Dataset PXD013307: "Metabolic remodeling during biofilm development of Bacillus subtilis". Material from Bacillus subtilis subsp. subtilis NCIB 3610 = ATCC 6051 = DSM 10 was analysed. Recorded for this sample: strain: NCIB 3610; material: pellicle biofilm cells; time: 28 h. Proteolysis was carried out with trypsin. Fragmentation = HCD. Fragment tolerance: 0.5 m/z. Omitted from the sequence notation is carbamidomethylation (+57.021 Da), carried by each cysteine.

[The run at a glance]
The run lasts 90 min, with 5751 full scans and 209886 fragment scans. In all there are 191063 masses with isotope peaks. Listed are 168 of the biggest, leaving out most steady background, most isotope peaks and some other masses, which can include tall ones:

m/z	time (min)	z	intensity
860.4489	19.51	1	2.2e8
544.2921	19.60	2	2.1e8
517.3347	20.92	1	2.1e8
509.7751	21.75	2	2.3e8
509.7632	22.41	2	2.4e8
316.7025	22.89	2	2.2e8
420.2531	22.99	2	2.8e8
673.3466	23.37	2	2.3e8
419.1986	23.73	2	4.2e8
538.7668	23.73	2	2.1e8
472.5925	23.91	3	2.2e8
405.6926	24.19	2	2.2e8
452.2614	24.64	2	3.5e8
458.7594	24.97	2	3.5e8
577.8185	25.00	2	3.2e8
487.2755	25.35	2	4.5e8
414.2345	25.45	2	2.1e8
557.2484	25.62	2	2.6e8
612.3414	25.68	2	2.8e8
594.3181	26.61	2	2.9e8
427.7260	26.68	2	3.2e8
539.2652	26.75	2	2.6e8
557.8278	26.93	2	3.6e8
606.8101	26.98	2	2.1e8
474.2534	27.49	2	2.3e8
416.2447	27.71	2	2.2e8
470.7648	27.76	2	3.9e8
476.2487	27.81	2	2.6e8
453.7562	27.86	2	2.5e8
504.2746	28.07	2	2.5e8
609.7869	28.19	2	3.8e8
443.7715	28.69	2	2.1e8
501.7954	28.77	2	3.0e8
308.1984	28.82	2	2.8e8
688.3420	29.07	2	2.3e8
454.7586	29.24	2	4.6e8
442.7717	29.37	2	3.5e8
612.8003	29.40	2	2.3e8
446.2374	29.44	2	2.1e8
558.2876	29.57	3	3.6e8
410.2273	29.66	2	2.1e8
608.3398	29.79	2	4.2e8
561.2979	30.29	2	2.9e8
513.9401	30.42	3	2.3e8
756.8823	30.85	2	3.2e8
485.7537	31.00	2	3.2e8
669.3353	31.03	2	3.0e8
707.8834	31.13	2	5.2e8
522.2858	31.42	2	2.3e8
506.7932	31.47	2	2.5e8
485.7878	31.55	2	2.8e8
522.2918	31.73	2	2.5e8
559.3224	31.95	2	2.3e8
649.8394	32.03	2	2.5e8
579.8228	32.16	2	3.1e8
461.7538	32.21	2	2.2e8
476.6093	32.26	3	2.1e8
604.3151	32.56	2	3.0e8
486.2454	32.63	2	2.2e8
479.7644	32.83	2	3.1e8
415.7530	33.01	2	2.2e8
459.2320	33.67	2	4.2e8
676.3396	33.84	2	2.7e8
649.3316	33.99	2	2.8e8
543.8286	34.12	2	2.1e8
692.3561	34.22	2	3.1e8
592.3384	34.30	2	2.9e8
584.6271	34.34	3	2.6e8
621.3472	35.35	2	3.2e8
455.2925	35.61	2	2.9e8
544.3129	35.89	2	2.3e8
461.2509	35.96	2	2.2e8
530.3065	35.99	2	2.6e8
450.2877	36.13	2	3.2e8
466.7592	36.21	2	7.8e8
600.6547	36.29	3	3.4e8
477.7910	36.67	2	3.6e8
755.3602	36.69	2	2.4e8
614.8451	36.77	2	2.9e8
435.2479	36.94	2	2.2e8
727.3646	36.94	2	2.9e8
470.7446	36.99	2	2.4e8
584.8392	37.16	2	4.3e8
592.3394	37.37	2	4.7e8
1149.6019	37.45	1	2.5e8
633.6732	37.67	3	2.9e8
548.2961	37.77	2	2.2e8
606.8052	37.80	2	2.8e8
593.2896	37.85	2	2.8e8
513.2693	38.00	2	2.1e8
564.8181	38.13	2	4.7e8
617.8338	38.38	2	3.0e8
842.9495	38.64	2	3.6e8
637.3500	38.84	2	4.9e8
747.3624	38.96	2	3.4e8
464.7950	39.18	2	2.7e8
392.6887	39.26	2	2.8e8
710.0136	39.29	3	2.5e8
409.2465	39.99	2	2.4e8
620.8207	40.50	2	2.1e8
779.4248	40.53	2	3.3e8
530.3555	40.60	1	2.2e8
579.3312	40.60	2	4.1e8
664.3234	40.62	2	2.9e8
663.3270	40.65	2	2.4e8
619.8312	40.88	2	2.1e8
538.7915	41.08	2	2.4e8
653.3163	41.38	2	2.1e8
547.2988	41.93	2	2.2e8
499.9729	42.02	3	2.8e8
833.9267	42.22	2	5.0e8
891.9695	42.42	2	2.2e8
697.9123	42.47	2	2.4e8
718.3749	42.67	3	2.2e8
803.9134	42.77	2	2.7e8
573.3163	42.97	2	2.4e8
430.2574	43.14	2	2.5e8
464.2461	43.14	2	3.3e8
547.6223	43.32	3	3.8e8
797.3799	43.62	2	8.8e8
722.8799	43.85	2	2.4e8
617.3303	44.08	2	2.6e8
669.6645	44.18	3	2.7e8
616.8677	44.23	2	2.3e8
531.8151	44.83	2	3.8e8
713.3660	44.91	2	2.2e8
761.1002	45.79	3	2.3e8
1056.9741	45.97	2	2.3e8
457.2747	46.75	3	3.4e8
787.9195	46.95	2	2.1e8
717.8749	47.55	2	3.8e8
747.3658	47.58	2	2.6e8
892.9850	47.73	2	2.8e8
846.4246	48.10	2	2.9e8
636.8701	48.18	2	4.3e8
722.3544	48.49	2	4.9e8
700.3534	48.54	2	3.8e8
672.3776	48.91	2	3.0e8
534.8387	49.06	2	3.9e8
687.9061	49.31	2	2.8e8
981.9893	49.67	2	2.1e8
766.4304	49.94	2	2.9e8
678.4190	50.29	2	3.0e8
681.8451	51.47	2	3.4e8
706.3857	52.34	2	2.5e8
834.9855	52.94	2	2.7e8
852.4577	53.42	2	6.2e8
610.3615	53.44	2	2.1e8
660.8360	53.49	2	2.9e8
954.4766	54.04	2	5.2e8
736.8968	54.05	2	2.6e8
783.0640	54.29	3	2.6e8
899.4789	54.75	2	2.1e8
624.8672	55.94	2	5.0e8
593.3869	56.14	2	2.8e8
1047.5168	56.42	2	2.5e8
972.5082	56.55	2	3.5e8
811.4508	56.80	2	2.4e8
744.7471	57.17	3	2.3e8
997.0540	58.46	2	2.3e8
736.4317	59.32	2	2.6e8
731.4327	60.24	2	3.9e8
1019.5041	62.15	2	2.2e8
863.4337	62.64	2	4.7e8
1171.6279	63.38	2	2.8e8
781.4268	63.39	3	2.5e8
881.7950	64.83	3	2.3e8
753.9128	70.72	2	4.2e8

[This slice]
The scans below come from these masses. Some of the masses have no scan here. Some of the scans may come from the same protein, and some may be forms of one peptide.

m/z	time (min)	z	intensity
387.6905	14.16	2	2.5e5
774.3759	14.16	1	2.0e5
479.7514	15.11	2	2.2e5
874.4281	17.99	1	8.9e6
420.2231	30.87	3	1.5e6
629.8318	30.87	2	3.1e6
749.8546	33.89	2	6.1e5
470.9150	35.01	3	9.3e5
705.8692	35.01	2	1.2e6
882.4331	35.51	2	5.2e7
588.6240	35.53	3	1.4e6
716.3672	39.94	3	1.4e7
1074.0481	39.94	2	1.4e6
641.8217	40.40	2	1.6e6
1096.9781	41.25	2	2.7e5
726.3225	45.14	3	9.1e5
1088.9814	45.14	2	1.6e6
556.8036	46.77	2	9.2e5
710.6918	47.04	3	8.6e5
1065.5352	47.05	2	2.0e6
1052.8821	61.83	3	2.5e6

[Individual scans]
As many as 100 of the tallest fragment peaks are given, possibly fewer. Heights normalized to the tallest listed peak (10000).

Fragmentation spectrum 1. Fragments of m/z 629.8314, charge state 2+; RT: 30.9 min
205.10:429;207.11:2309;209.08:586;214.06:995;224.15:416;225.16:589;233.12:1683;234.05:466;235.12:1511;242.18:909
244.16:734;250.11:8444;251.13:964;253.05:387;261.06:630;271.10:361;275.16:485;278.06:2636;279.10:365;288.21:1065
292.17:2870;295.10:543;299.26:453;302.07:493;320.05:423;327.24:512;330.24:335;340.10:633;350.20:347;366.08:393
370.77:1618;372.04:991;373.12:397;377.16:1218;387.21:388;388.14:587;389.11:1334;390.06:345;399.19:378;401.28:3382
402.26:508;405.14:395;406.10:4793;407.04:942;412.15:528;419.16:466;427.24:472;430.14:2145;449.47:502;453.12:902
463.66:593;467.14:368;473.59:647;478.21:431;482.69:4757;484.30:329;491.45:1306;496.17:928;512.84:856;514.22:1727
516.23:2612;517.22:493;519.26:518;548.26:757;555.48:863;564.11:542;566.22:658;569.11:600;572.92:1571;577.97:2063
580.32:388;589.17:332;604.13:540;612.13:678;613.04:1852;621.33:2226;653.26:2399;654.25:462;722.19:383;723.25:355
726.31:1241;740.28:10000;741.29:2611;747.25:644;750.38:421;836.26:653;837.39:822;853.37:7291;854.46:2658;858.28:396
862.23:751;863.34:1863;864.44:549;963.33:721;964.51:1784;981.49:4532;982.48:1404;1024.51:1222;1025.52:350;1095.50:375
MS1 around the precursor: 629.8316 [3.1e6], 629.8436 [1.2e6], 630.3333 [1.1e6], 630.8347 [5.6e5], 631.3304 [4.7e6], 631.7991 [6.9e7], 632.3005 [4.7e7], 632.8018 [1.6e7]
ID: NYQISHDILR
Posterior probability: 99%
Source protein: ATP-dependent RNA helicase DbpA (dbpA, P42305)
Marked peaks:
250.11,a2
261.06,b2-17
271.10,y2-17
278.06,b2
288.21,y2
370.77,y6^2
388.14,b3-18
389.11,b3-17
390.06,b3-17 13C
401.28,y3
402.26,y3 13C
406.10,b3
407.04,b3 13C
491.45,y8^2
516.23,y4
517.22,y4 13C
519.26,b4
572.92,y9^2
589.17,b5-17
653.26,y5
654.25,y5 13C
726.31,b6-17
740.28,y6
741.29,y6 13C
853.37,y7
854.46,y7 13C
858.28,b7
981.49,y8
982.48,y8 13C

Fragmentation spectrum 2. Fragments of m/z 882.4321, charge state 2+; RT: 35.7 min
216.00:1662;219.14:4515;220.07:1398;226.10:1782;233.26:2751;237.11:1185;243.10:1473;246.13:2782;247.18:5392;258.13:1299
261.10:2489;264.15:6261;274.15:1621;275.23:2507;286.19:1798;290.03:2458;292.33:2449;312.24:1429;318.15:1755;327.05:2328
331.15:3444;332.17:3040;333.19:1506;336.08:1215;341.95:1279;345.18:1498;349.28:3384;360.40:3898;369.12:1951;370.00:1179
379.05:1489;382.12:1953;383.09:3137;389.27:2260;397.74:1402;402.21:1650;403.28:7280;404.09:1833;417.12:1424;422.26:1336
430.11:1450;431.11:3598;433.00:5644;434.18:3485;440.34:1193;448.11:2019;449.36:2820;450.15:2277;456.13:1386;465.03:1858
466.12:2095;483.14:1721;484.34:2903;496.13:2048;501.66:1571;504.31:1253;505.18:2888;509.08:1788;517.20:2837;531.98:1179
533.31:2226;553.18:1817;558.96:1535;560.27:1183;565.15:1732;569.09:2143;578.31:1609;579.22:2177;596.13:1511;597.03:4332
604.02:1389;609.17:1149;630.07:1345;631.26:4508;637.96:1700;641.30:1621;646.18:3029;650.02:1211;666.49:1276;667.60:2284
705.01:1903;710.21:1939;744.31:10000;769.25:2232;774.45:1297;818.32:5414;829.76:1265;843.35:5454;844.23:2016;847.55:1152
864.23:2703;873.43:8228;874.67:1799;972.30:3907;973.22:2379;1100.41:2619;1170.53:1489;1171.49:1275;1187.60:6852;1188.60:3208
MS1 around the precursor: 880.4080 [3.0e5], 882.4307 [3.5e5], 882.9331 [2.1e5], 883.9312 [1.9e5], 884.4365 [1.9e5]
ID: QYGVESQEVLNQVDR
Posterior probability: 99%
Source protein: Protein YukE (yukE, C0SP85)
Marked peaks:
264.15,a2
274.15,b2-18
290.03,y2
331.15,b3-18
389.27,y3
422.26,y7^2
430.11,b4-18
431.11,b4-17
448.11,b4
517.20,y4
560.27,b5-17
631.26,y5
646.18,b6-18
744.31,y6
818.32,y14^2
843.35,y7
844.23,y7 13C
873.43,parent-18^2
972.30,y8
973.22,y8 13C
1100.41,y9
1170.53,y10-17
1171.49,y10-17 13C
1187.60,y10
1188.60,y10 13C

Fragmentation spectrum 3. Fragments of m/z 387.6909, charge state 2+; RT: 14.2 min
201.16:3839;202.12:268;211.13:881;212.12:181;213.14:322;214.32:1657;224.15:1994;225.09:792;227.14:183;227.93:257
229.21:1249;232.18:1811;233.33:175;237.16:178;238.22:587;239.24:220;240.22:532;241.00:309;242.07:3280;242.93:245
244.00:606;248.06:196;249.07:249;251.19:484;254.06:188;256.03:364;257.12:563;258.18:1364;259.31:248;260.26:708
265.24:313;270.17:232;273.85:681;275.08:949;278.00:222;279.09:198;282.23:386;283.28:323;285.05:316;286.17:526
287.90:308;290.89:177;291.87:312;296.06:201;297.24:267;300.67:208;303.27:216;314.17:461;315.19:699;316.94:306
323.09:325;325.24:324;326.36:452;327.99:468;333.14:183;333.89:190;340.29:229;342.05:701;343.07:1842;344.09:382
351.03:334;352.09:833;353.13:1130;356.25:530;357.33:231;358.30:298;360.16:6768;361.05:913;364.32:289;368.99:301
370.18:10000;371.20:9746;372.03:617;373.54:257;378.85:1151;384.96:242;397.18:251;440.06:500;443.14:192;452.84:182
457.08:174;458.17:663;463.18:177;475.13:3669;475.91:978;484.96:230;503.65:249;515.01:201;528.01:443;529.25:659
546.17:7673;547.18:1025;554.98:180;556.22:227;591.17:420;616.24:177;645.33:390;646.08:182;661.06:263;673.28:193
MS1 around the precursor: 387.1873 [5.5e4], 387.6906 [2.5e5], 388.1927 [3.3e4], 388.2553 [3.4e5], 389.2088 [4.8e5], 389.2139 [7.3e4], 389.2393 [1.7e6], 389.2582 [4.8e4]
ID: EVADQGR
Posterior probability: 99%
Source protein: RQC P-site tRNA stabilizing factor (rqcP, P37557)
Marked peaks:
201.16,a2
211.13,b2-18
229.21,b2
232.18,y2
343.07,y3-17
360.16,y3
361.05,y3 13C
378.85,parent-18^2
397.18,b4-18
475.13,y4
546.17,y5
547.18,y5 13C
645.33,y6

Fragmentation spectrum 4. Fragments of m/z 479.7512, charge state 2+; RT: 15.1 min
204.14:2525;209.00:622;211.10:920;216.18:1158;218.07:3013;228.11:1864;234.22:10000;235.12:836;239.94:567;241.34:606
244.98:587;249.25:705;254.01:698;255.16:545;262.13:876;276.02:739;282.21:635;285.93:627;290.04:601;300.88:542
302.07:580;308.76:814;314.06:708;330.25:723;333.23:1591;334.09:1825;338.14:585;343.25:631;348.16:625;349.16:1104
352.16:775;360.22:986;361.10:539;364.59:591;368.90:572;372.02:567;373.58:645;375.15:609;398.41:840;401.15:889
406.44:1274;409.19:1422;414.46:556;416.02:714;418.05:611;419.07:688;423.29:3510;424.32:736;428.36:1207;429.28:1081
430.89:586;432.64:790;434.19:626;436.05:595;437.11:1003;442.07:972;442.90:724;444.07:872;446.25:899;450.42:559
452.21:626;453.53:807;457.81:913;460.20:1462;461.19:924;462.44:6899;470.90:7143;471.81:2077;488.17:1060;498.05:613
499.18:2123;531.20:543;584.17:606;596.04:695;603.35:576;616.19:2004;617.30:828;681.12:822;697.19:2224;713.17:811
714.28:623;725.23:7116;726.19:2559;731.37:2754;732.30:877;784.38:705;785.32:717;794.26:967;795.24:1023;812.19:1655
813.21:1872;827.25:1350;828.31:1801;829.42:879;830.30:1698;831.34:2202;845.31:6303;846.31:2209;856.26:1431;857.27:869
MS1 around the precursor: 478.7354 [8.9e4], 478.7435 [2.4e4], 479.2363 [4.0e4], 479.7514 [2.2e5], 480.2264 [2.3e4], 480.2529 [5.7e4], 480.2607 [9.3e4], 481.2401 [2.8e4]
ID: LNDRPESK
Posterior probability: 99%
Source protein: ATP-dependent RNA helicase DbpA (dbpA, P42305)
Marked peaks:
211.10,b2-17
228.11,b2
234.22,y2
308.76,y5^2
423.29,y7^2
460.20,y4
470.90,parent-18^2
499.18,b4
616.19,y5
617.30,y5 13C
725.23,b6
726.19,b6 13C
731.37,y6
732.30,y6 13C
794.26,b7-18
795.24,b7-17
812.19,b7
845.31,y7
846.31,y7 13C

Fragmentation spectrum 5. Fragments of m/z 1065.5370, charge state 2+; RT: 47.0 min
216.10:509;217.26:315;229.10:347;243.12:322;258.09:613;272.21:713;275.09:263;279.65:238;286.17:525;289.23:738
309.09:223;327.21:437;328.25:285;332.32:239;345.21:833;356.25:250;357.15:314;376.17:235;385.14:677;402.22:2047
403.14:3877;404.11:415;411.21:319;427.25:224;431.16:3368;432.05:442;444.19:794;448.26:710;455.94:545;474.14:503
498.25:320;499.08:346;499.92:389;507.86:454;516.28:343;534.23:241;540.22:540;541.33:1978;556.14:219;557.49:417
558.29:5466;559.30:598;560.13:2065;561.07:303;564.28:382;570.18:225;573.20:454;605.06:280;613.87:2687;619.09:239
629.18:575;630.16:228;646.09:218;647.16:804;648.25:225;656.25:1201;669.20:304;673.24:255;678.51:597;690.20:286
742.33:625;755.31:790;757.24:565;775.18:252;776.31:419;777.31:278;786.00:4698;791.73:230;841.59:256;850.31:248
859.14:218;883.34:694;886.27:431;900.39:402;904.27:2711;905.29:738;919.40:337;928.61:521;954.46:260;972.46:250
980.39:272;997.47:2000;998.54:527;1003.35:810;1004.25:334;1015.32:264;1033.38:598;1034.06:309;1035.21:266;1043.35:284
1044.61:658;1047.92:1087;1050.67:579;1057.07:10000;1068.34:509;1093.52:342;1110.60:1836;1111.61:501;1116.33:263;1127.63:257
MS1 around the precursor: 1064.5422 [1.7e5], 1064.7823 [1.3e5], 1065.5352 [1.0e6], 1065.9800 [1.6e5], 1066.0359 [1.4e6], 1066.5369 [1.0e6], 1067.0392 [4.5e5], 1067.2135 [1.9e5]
ID: (pyro)-QYGVESQEVLNQVDRLNR
Posterior probability: 99%
Source protein: Protein YukE (yukE, C0SP85)
Marked peaks:
258.09,b2-17
275.09,b2
289.23,y2
385.14,y3-17
402.22,y3
403.14,a4
431.16,b4
432.05,b4 13C
540.22,y4-18
541.33,y4-17
558.29,y4
559.30,y4 13C
560.13,b5
561.07,b5 13C
613.87,y10^2
629.18,b6-18
647.16,b6
648.25,b6 13C
656.25,y5-17
673.24,y5
755.31,y6-17
757.24,b7-18
775.18,b7
786.00,y13^2
886.27,b8-18
900.39,y7
904.27,b8
905.29,b8 13C
997.47,y8-17
998.54,y8-17 13C
1003.35,b9
1004.25,b9 13C
1110.60,y9-17
1111.61,y9-17 13C
1127.63,y9

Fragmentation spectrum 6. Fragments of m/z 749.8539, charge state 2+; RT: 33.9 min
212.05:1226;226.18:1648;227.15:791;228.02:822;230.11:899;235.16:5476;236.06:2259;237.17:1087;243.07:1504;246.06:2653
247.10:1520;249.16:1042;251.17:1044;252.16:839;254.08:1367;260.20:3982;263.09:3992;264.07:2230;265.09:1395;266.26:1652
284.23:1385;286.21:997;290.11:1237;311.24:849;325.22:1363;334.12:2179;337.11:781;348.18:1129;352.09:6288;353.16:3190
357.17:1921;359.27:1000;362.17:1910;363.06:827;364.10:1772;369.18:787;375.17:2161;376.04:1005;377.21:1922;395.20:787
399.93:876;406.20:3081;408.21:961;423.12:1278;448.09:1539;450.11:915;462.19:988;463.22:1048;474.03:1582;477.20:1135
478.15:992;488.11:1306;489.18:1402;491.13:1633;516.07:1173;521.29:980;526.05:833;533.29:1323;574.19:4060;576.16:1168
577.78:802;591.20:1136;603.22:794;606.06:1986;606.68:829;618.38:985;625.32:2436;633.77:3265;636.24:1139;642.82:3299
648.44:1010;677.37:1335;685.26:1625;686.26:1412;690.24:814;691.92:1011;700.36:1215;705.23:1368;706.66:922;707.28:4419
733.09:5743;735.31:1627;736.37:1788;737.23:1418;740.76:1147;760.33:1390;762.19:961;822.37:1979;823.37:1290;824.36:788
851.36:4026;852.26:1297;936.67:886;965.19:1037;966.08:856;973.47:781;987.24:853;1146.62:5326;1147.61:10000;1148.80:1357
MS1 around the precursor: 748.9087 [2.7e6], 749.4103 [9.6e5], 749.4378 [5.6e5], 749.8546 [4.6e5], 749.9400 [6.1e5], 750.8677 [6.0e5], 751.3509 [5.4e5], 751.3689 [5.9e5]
ID: (pyro)-QYMQNPEHIEVK
Posterior probability: 90%
Source protein: ATP-dependent RNA helicase DbpA (dbpA, P42305)
Marked peaks:
246.06,y2
375.17,y3
406.20,b3
488.11,y4
516.07,b4-18
625.32,y5
740.76,parent-18^2
851.36,y7
852.26,y7 13C

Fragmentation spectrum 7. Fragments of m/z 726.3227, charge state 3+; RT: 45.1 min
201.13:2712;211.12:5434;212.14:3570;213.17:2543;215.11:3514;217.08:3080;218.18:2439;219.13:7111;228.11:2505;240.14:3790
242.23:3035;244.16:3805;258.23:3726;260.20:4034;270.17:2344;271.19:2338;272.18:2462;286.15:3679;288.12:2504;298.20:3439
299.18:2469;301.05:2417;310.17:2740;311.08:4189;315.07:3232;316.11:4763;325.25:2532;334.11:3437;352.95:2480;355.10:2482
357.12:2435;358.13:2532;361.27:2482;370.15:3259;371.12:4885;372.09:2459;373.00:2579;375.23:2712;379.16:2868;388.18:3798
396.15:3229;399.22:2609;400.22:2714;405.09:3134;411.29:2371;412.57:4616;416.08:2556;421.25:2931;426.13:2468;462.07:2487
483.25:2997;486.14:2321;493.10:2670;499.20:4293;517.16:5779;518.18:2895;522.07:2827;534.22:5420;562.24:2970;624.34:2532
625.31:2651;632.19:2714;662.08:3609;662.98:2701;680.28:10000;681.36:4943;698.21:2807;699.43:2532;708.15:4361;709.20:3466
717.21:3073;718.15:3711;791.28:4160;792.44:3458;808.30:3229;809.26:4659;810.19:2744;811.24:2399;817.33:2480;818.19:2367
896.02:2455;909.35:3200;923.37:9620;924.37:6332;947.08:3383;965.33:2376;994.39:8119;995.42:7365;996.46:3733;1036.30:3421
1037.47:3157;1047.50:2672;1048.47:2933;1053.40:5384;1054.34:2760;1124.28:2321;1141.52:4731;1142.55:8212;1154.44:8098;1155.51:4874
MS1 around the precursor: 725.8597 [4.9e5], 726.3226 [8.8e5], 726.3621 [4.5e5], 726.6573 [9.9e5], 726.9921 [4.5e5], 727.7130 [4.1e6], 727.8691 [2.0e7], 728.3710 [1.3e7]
ID: SMWEGASSEAFADQYEQLK
Posterior probability: 99%
Source protein: Protein YukE (yukE, C0SP85)
Marked peaks:
219.13,b2
260.20,y2
388.18,y3
405.09,b3
483.25,b9^2
517.16,y4
534.22,b4
680.28,y5
681.36,y5 13C
808.30,y6
923.37,y7
924.37,y7 13C
965.33,b9
994.39,y8
1036.30,b10
1141.52,y9

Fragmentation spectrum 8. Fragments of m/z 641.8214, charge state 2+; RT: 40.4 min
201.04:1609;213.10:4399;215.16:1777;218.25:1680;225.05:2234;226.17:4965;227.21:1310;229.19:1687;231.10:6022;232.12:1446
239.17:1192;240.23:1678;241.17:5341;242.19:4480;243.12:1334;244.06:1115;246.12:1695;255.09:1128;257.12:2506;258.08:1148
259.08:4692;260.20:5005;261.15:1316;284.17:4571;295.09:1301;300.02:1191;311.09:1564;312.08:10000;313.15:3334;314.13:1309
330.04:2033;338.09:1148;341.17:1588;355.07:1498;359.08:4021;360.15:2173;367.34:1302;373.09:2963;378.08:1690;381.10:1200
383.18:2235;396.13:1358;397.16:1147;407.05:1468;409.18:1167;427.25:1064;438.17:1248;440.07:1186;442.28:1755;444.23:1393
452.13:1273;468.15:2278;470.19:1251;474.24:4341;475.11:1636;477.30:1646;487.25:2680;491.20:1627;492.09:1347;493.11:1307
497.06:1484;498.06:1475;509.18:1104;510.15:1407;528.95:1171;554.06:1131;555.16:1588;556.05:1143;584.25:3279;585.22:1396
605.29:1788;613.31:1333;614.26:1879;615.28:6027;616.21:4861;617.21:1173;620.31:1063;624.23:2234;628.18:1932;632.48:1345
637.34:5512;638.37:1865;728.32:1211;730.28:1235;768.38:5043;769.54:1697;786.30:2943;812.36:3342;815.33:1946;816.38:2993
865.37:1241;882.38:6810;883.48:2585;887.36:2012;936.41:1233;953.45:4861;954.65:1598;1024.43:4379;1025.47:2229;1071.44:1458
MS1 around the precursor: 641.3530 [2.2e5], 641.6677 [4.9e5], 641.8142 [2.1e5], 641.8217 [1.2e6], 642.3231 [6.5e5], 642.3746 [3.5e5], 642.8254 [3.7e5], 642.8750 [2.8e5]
ID: EEAANMYTILK
Posterior probability: 99%
Source protein: RQC P-site tRNA stabilizing factor (rqcP, P37557)
Marked peaks:
231.10,a2
259.08,b2
260.20,y2
312.08,b3-18
330.04,b3
373.09,a4 or y3
383.18,b4-18
474.24,y4
475.11,y4 13C
477.30,y8^2
620.31,y5-17
628.18,b6-18
637.34,y5
638.37,y5 13C
768.38,y6
769.54,y6 13C
865.37,y7-17
882.38,y7
883.48,y7 13C
936.41,y8-17
953.45,y8
1024.43,y9
1025.47,y9 13C

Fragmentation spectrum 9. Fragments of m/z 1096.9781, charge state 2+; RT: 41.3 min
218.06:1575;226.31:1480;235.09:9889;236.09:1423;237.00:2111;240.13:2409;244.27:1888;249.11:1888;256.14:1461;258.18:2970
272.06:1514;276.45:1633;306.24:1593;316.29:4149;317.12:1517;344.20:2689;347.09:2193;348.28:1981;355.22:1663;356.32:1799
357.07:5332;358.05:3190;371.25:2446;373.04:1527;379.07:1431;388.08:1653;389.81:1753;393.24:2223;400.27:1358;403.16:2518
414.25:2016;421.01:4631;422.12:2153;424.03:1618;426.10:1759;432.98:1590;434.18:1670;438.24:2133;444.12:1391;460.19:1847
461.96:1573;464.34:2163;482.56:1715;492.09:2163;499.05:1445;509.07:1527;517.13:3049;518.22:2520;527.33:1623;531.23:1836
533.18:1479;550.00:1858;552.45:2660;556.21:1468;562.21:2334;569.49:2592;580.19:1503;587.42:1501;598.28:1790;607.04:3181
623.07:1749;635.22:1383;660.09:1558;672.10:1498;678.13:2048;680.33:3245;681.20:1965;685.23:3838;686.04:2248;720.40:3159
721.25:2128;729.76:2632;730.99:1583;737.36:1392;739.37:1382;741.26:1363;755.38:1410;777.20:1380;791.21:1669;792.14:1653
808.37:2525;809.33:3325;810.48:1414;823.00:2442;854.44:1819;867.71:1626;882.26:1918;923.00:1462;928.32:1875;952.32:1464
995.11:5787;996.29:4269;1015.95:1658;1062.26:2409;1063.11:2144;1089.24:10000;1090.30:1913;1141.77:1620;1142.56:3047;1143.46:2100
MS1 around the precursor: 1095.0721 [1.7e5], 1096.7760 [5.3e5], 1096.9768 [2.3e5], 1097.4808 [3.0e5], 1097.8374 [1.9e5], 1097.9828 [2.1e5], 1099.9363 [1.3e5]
Compared with scan 7, the neutral mass is about 16.00 Da heavier. The peaks in common include scan 7's y3, y4, y5 and y6. Shifted by that mass: scan 7's b2 to 235.09, b3 to 421.01, b4 to 550.00.
ID: SM(ox)WEGASSEAFADQYEQLK
Posterior probability: 99%
Source protein: Protein YukE (yukE, C0SP85)
Marked peaks:
235.09,b2
388.08,y3
403.16,b3-18
421.01,b3
517.13,y4
550.00,b4
607.04,b5
660.09,b6-18
678.13,b6
680.33,y5
808.37,y6

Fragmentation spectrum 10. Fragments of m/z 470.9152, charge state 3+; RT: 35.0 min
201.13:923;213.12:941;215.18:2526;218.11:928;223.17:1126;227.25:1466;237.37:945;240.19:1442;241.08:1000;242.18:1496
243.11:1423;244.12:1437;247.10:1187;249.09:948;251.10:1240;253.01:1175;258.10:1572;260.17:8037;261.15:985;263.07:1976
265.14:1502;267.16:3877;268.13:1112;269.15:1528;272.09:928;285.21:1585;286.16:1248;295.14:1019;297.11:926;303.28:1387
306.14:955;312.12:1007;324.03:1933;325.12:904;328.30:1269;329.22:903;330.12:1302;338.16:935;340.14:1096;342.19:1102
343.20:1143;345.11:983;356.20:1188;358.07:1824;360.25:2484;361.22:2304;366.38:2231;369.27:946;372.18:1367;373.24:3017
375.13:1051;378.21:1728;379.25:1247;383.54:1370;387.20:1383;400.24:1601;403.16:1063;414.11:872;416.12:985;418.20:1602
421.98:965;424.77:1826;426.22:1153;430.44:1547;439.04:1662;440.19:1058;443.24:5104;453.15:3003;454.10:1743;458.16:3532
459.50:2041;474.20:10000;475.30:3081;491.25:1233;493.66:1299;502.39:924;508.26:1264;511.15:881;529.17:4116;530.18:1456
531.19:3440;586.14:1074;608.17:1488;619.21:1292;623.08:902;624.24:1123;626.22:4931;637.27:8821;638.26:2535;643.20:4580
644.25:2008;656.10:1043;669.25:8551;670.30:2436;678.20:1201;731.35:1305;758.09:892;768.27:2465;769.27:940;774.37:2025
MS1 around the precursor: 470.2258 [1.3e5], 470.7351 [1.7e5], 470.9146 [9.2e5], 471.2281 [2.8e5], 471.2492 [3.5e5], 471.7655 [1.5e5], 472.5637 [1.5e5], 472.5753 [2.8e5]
Against scan 8, this peptide measures about 128.10 Da heavier. Shared peaks include scan 8's y2, y4, y5 and y6. Moved by the same mass: scan 8's b2 to 387.20 (b3 here), b3 to 458.16 (b4 here).
ID: KEEAANMYTILK
Posterior probability: 99%
Source protein: RQC P-site tRNA stabilizing factor (rqcP, P37557)
Marked peaks:
258.10,b2
260.17,y2
373.24,y3
387.20,b3
458.16,b4
474.20,y4
475.30,y4 13C
529.17,b5
530.18,b5 13C
637.27,y5
638.26,y5 13C
643.20,b6
644.25,b6 13C
768.27,y6
769.27,y6 13C

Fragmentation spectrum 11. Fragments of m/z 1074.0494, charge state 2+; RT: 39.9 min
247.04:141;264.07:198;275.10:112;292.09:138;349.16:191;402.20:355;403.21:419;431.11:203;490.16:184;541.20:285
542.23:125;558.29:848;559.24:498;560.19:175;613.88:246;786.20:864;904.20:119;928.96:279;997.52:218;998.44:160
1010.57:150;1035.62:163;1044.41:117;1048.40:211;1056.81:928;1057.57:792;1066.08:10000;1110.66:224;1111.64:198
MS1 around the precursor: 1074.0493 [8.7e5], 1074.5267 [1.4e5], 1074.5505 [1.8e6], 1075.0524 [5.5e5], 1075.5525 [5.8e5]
Compared with scan 5, the neutral mass is about 17.02 Da heavier. Shared peaks include scan 5's y3, y4, y10^2 and y13^2.
ID: QYGVESQEVLNQVDRLNR
Posterior probability: 90%
Source protein: Protein YukE (yukE, C0SP85)
Marked peaks:
402.20,y3
431.11,b4-17
541.20,y4-17
542.23,y4-17 13C
558.29,y4
613.88,y10^2
786.20,y13^2
928.96,y16^2
997.52,y8-17
998.44,y8-17 13C
1110.66,y9-17
1111.64,y9-17 13C

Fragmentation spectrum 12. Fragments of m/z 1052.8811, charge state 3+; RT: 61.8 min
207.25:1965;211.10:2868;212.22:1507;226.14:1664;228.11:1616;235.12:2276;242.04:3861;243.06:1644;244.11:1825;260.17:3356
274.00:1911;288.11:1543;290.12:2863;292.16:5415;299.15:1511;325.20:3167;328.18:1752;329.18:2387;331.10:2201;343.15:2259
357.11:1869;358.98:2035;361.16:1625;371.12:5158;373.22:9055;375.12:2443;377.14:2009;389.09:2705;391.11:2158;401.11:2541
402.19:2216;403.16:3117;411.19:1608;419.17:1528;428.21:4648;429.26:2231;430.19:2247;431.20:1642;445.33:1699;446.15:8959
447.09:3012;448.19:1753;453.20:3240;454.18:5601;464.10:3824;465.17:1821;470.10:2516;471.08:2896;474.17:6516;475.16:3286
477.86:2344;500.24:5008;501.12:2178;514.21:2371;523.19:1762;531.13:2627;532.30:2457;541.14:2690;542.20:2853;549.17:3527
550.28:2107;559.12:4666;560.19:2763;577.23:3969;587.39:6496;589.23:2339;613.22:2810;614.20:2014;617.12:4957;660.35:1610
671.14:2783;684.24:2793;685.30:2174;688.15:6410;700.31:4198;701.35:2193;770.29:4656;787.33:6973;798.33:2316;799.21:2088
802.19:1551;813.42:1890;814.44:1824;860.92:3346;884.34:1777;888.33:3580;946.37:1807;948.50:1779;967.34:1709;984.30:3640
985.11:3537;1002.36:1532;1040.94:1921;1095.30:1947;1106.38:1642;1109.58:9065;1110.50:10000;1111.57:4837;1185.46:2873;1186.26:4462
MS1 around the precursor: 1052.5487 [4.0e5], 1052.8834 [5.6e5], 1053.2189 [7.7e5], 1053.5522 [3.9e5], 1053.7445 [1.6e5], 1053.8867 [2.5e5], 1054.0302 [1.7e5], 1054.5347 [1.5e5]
ID: TASFGIPLCELADWDENKPQALILTPTR
Posterior probability: 50%
Next best: TASFGIPLCELANWDENKPQALILTPTR as its M+1 isotope (40%)
Source protein: ATP-dependent RNA helicase DbpA (dbpA, P42305) (or a close relative), if the peptide is right
Marked peaks (first sequence):
242.04,b3-18
260.17,b3
373.22,y3
389.09,b4-18
446.15,b5-18
447.09,b5-18 13C
464.10,b5
474.17,y4
577.23,b6
587.39,y5
700.31,y6
701.35,y6 13C
787.33,b8
798.33,y14^2
813.42,y7
860.92,y22^3
884.34,y8
984.30,y17^2
1040.94,y18^2
1109.58,y10
1185.46,y20^2

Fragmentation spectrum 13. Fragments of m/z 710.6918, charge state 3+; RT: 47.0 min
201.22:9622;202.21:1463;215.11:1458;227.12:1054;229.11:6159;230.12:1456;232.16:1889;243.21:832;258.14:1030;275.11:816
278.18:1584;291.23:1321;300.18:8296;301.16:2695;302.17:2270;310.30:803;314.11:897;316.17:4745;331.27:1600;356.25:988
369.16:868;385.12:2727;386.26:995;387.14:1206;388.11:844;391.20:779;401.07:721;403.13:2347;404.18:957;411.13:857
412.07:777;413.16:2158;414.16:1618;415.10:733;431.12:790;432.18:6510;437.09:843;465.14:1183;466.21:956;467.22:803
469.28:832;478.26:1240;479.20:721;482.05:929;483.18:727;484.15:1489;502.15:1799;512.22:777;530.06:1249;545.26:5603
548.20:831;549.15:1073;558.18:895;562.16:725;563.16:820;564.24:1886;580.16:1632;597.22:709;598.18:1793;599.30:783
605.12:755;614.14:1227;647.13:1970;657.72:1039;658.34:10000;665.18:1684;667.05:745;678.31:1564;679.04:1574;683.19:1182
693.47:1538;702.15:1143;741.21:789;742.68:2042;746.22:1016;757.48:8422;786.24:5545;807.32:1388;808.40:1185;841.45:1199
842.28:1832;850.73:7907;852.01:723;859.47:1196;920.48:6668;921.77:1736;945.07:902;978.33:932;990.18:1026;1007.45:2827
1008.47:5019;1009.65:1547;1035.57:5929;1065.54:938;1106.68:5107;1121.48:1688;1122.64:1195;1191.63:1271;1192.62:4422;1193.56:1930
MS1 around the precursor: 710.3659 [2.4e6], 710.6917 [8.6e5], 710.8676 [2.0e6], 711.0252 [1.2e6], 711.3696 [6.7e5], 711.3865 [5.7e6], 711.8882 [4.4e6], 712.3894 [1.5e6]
Same neutral mass as scan 5, at another charge and at about the same time. Recurring here: scan 5's b2, b4, b6, y4, y10^2 and y13^2.
ID: (pyro)-QYGVESQEVLNQVDRLNR
Posterior probability: 99%
Source protein: Protein YukE (yukE, C0SP85)
Marked peaks:
275.11,b2
314.11,b3-18
413.16,b4-18
431.12,b4
502.15,b9^2
558.18,y4
564.24,y9^2
614.14,y10^2
647.13,b6
678.31,y11^2
742.68,y12^2
786.24,y13^2
850.73,y14^2
921.77,b16^2

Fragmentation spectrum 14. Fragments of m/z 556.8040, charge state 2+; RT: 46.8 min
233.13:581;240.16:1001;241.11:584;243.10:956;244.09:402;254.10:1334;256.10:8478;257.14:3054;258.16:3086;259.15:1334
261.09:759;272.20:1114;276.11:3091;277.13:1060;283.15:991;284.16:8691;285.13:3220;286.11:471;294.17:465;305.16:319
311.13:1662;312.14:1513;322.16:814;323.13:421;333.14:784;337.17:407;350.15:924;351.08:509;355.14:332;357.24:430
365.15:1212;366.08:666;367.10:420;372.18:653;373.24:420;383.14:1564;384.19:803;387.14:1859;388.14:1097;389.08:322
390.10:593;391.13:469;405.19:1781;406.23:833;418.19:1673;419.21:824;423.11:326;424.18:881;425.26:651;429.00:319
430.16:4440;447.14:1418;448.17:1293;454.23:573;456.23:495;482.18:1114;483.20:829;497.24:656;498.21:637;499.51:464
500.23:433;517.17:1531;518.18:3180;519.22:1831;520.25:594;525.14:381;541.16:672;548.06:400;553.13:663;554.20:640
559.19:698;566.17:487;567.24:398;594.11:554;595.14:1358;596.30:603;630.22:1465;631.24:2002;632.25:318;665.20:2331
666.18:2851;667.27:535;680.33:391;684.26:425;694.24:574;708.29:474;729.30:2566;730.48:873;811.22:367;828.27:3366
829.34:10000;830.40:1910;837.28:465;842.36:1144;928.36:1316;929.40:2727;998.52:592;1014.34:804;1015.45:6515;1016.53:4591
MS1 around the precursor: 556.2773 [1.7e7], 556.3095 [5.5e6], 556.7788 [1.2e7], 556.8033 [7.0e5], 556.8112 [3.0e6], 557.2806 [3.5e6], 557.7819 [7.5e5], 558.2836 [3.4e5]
ID: AISFVTAFEK
Posterior probability: 90%
Source protein: ATP-dependent RNA helicase DbpA (dbpA, P42305)
Marked peaks:
254.10,b3-18
272.20,b3
276.11,y2
405.19,y3-18
423.11,y3
500.23,b5-18
518.18,b5
595.14,y5
596.30,y5 13C
694.24,y6
928.36,y8

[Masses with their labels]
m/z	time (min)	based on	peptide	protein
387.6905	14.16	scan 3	EVADQGR	rqcP
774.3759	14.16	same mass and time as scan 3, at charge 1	EVADQGR	rqcP
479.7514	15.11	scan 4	LNDRPESK	dbpA
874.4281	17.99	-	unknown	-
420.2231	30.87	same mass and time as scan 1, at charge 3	NYQISHDILR	dbpA
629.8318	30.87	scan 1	NYQISHDILR	dbpA
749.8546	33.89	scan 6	(pyro)-QYMQNPEHIEVK	dbpA
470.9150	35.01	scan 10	KEEAANMYTILK	rqcP
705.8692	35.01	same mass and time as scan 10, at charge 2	KEEAANMYTILK	rqcP
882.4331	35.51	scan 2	QYGVESQEVLNQVDR	yukE
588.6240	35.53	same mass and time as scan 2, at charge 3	QYGVESQEVLNQVDR	yukE
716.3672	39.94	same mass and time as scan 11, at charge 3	QYGVESQEVLNQVDRLNR	yukE
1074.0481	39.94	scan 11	QYGVESQEVLNQVDRLNR	yukE
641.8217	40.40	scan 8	EEAANMYTILK	rqcP
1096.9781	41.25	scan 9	SM(ox)WEGASSEAFADQYEQLK	yukE
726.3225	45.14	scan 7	SMWEGASSEAFADQYEQLK	yukE
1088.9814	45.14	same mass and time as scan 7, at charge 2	SMWEGASSEAFADQYEQLK	yukE
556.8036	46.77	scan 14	AISFVTAFEK	dbpA
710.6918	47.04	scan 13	(pyro)-QYGVESQEVLNQVDRLNR	yukE
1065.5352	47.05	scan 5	(pyro)-QYGVESQEVLNQVDRLNR	yukE
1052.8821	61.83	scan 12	TASFGIPLCELADWDENKPQALILTPTR (uncertain)	dbpA (or a close relative), if the peptide is right

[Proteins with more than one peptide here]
- Scans 1, 4, 6 and 14: 4 peptides of ATP-dependent RNA helicase DbpA (dbpA, P42305). These scans cover residues 6-15, 195-206, 340-349 and 385-392 of its 479 residues. Scan 12 may belong here too.
- Scans 2, 5, 7, 9, 11 and 13: 3 peptides of Protein YukE (yukE, C0SP85). These scans cover residues 18-35 and 42-60 of its 97 residues.
- Scans 3, 8 and 10: 3 peptides of RQC P-site tRNA stabilizing factor (rqcP, P37557). These scans cover residues 21-27 and 69-80 of its 86 residues.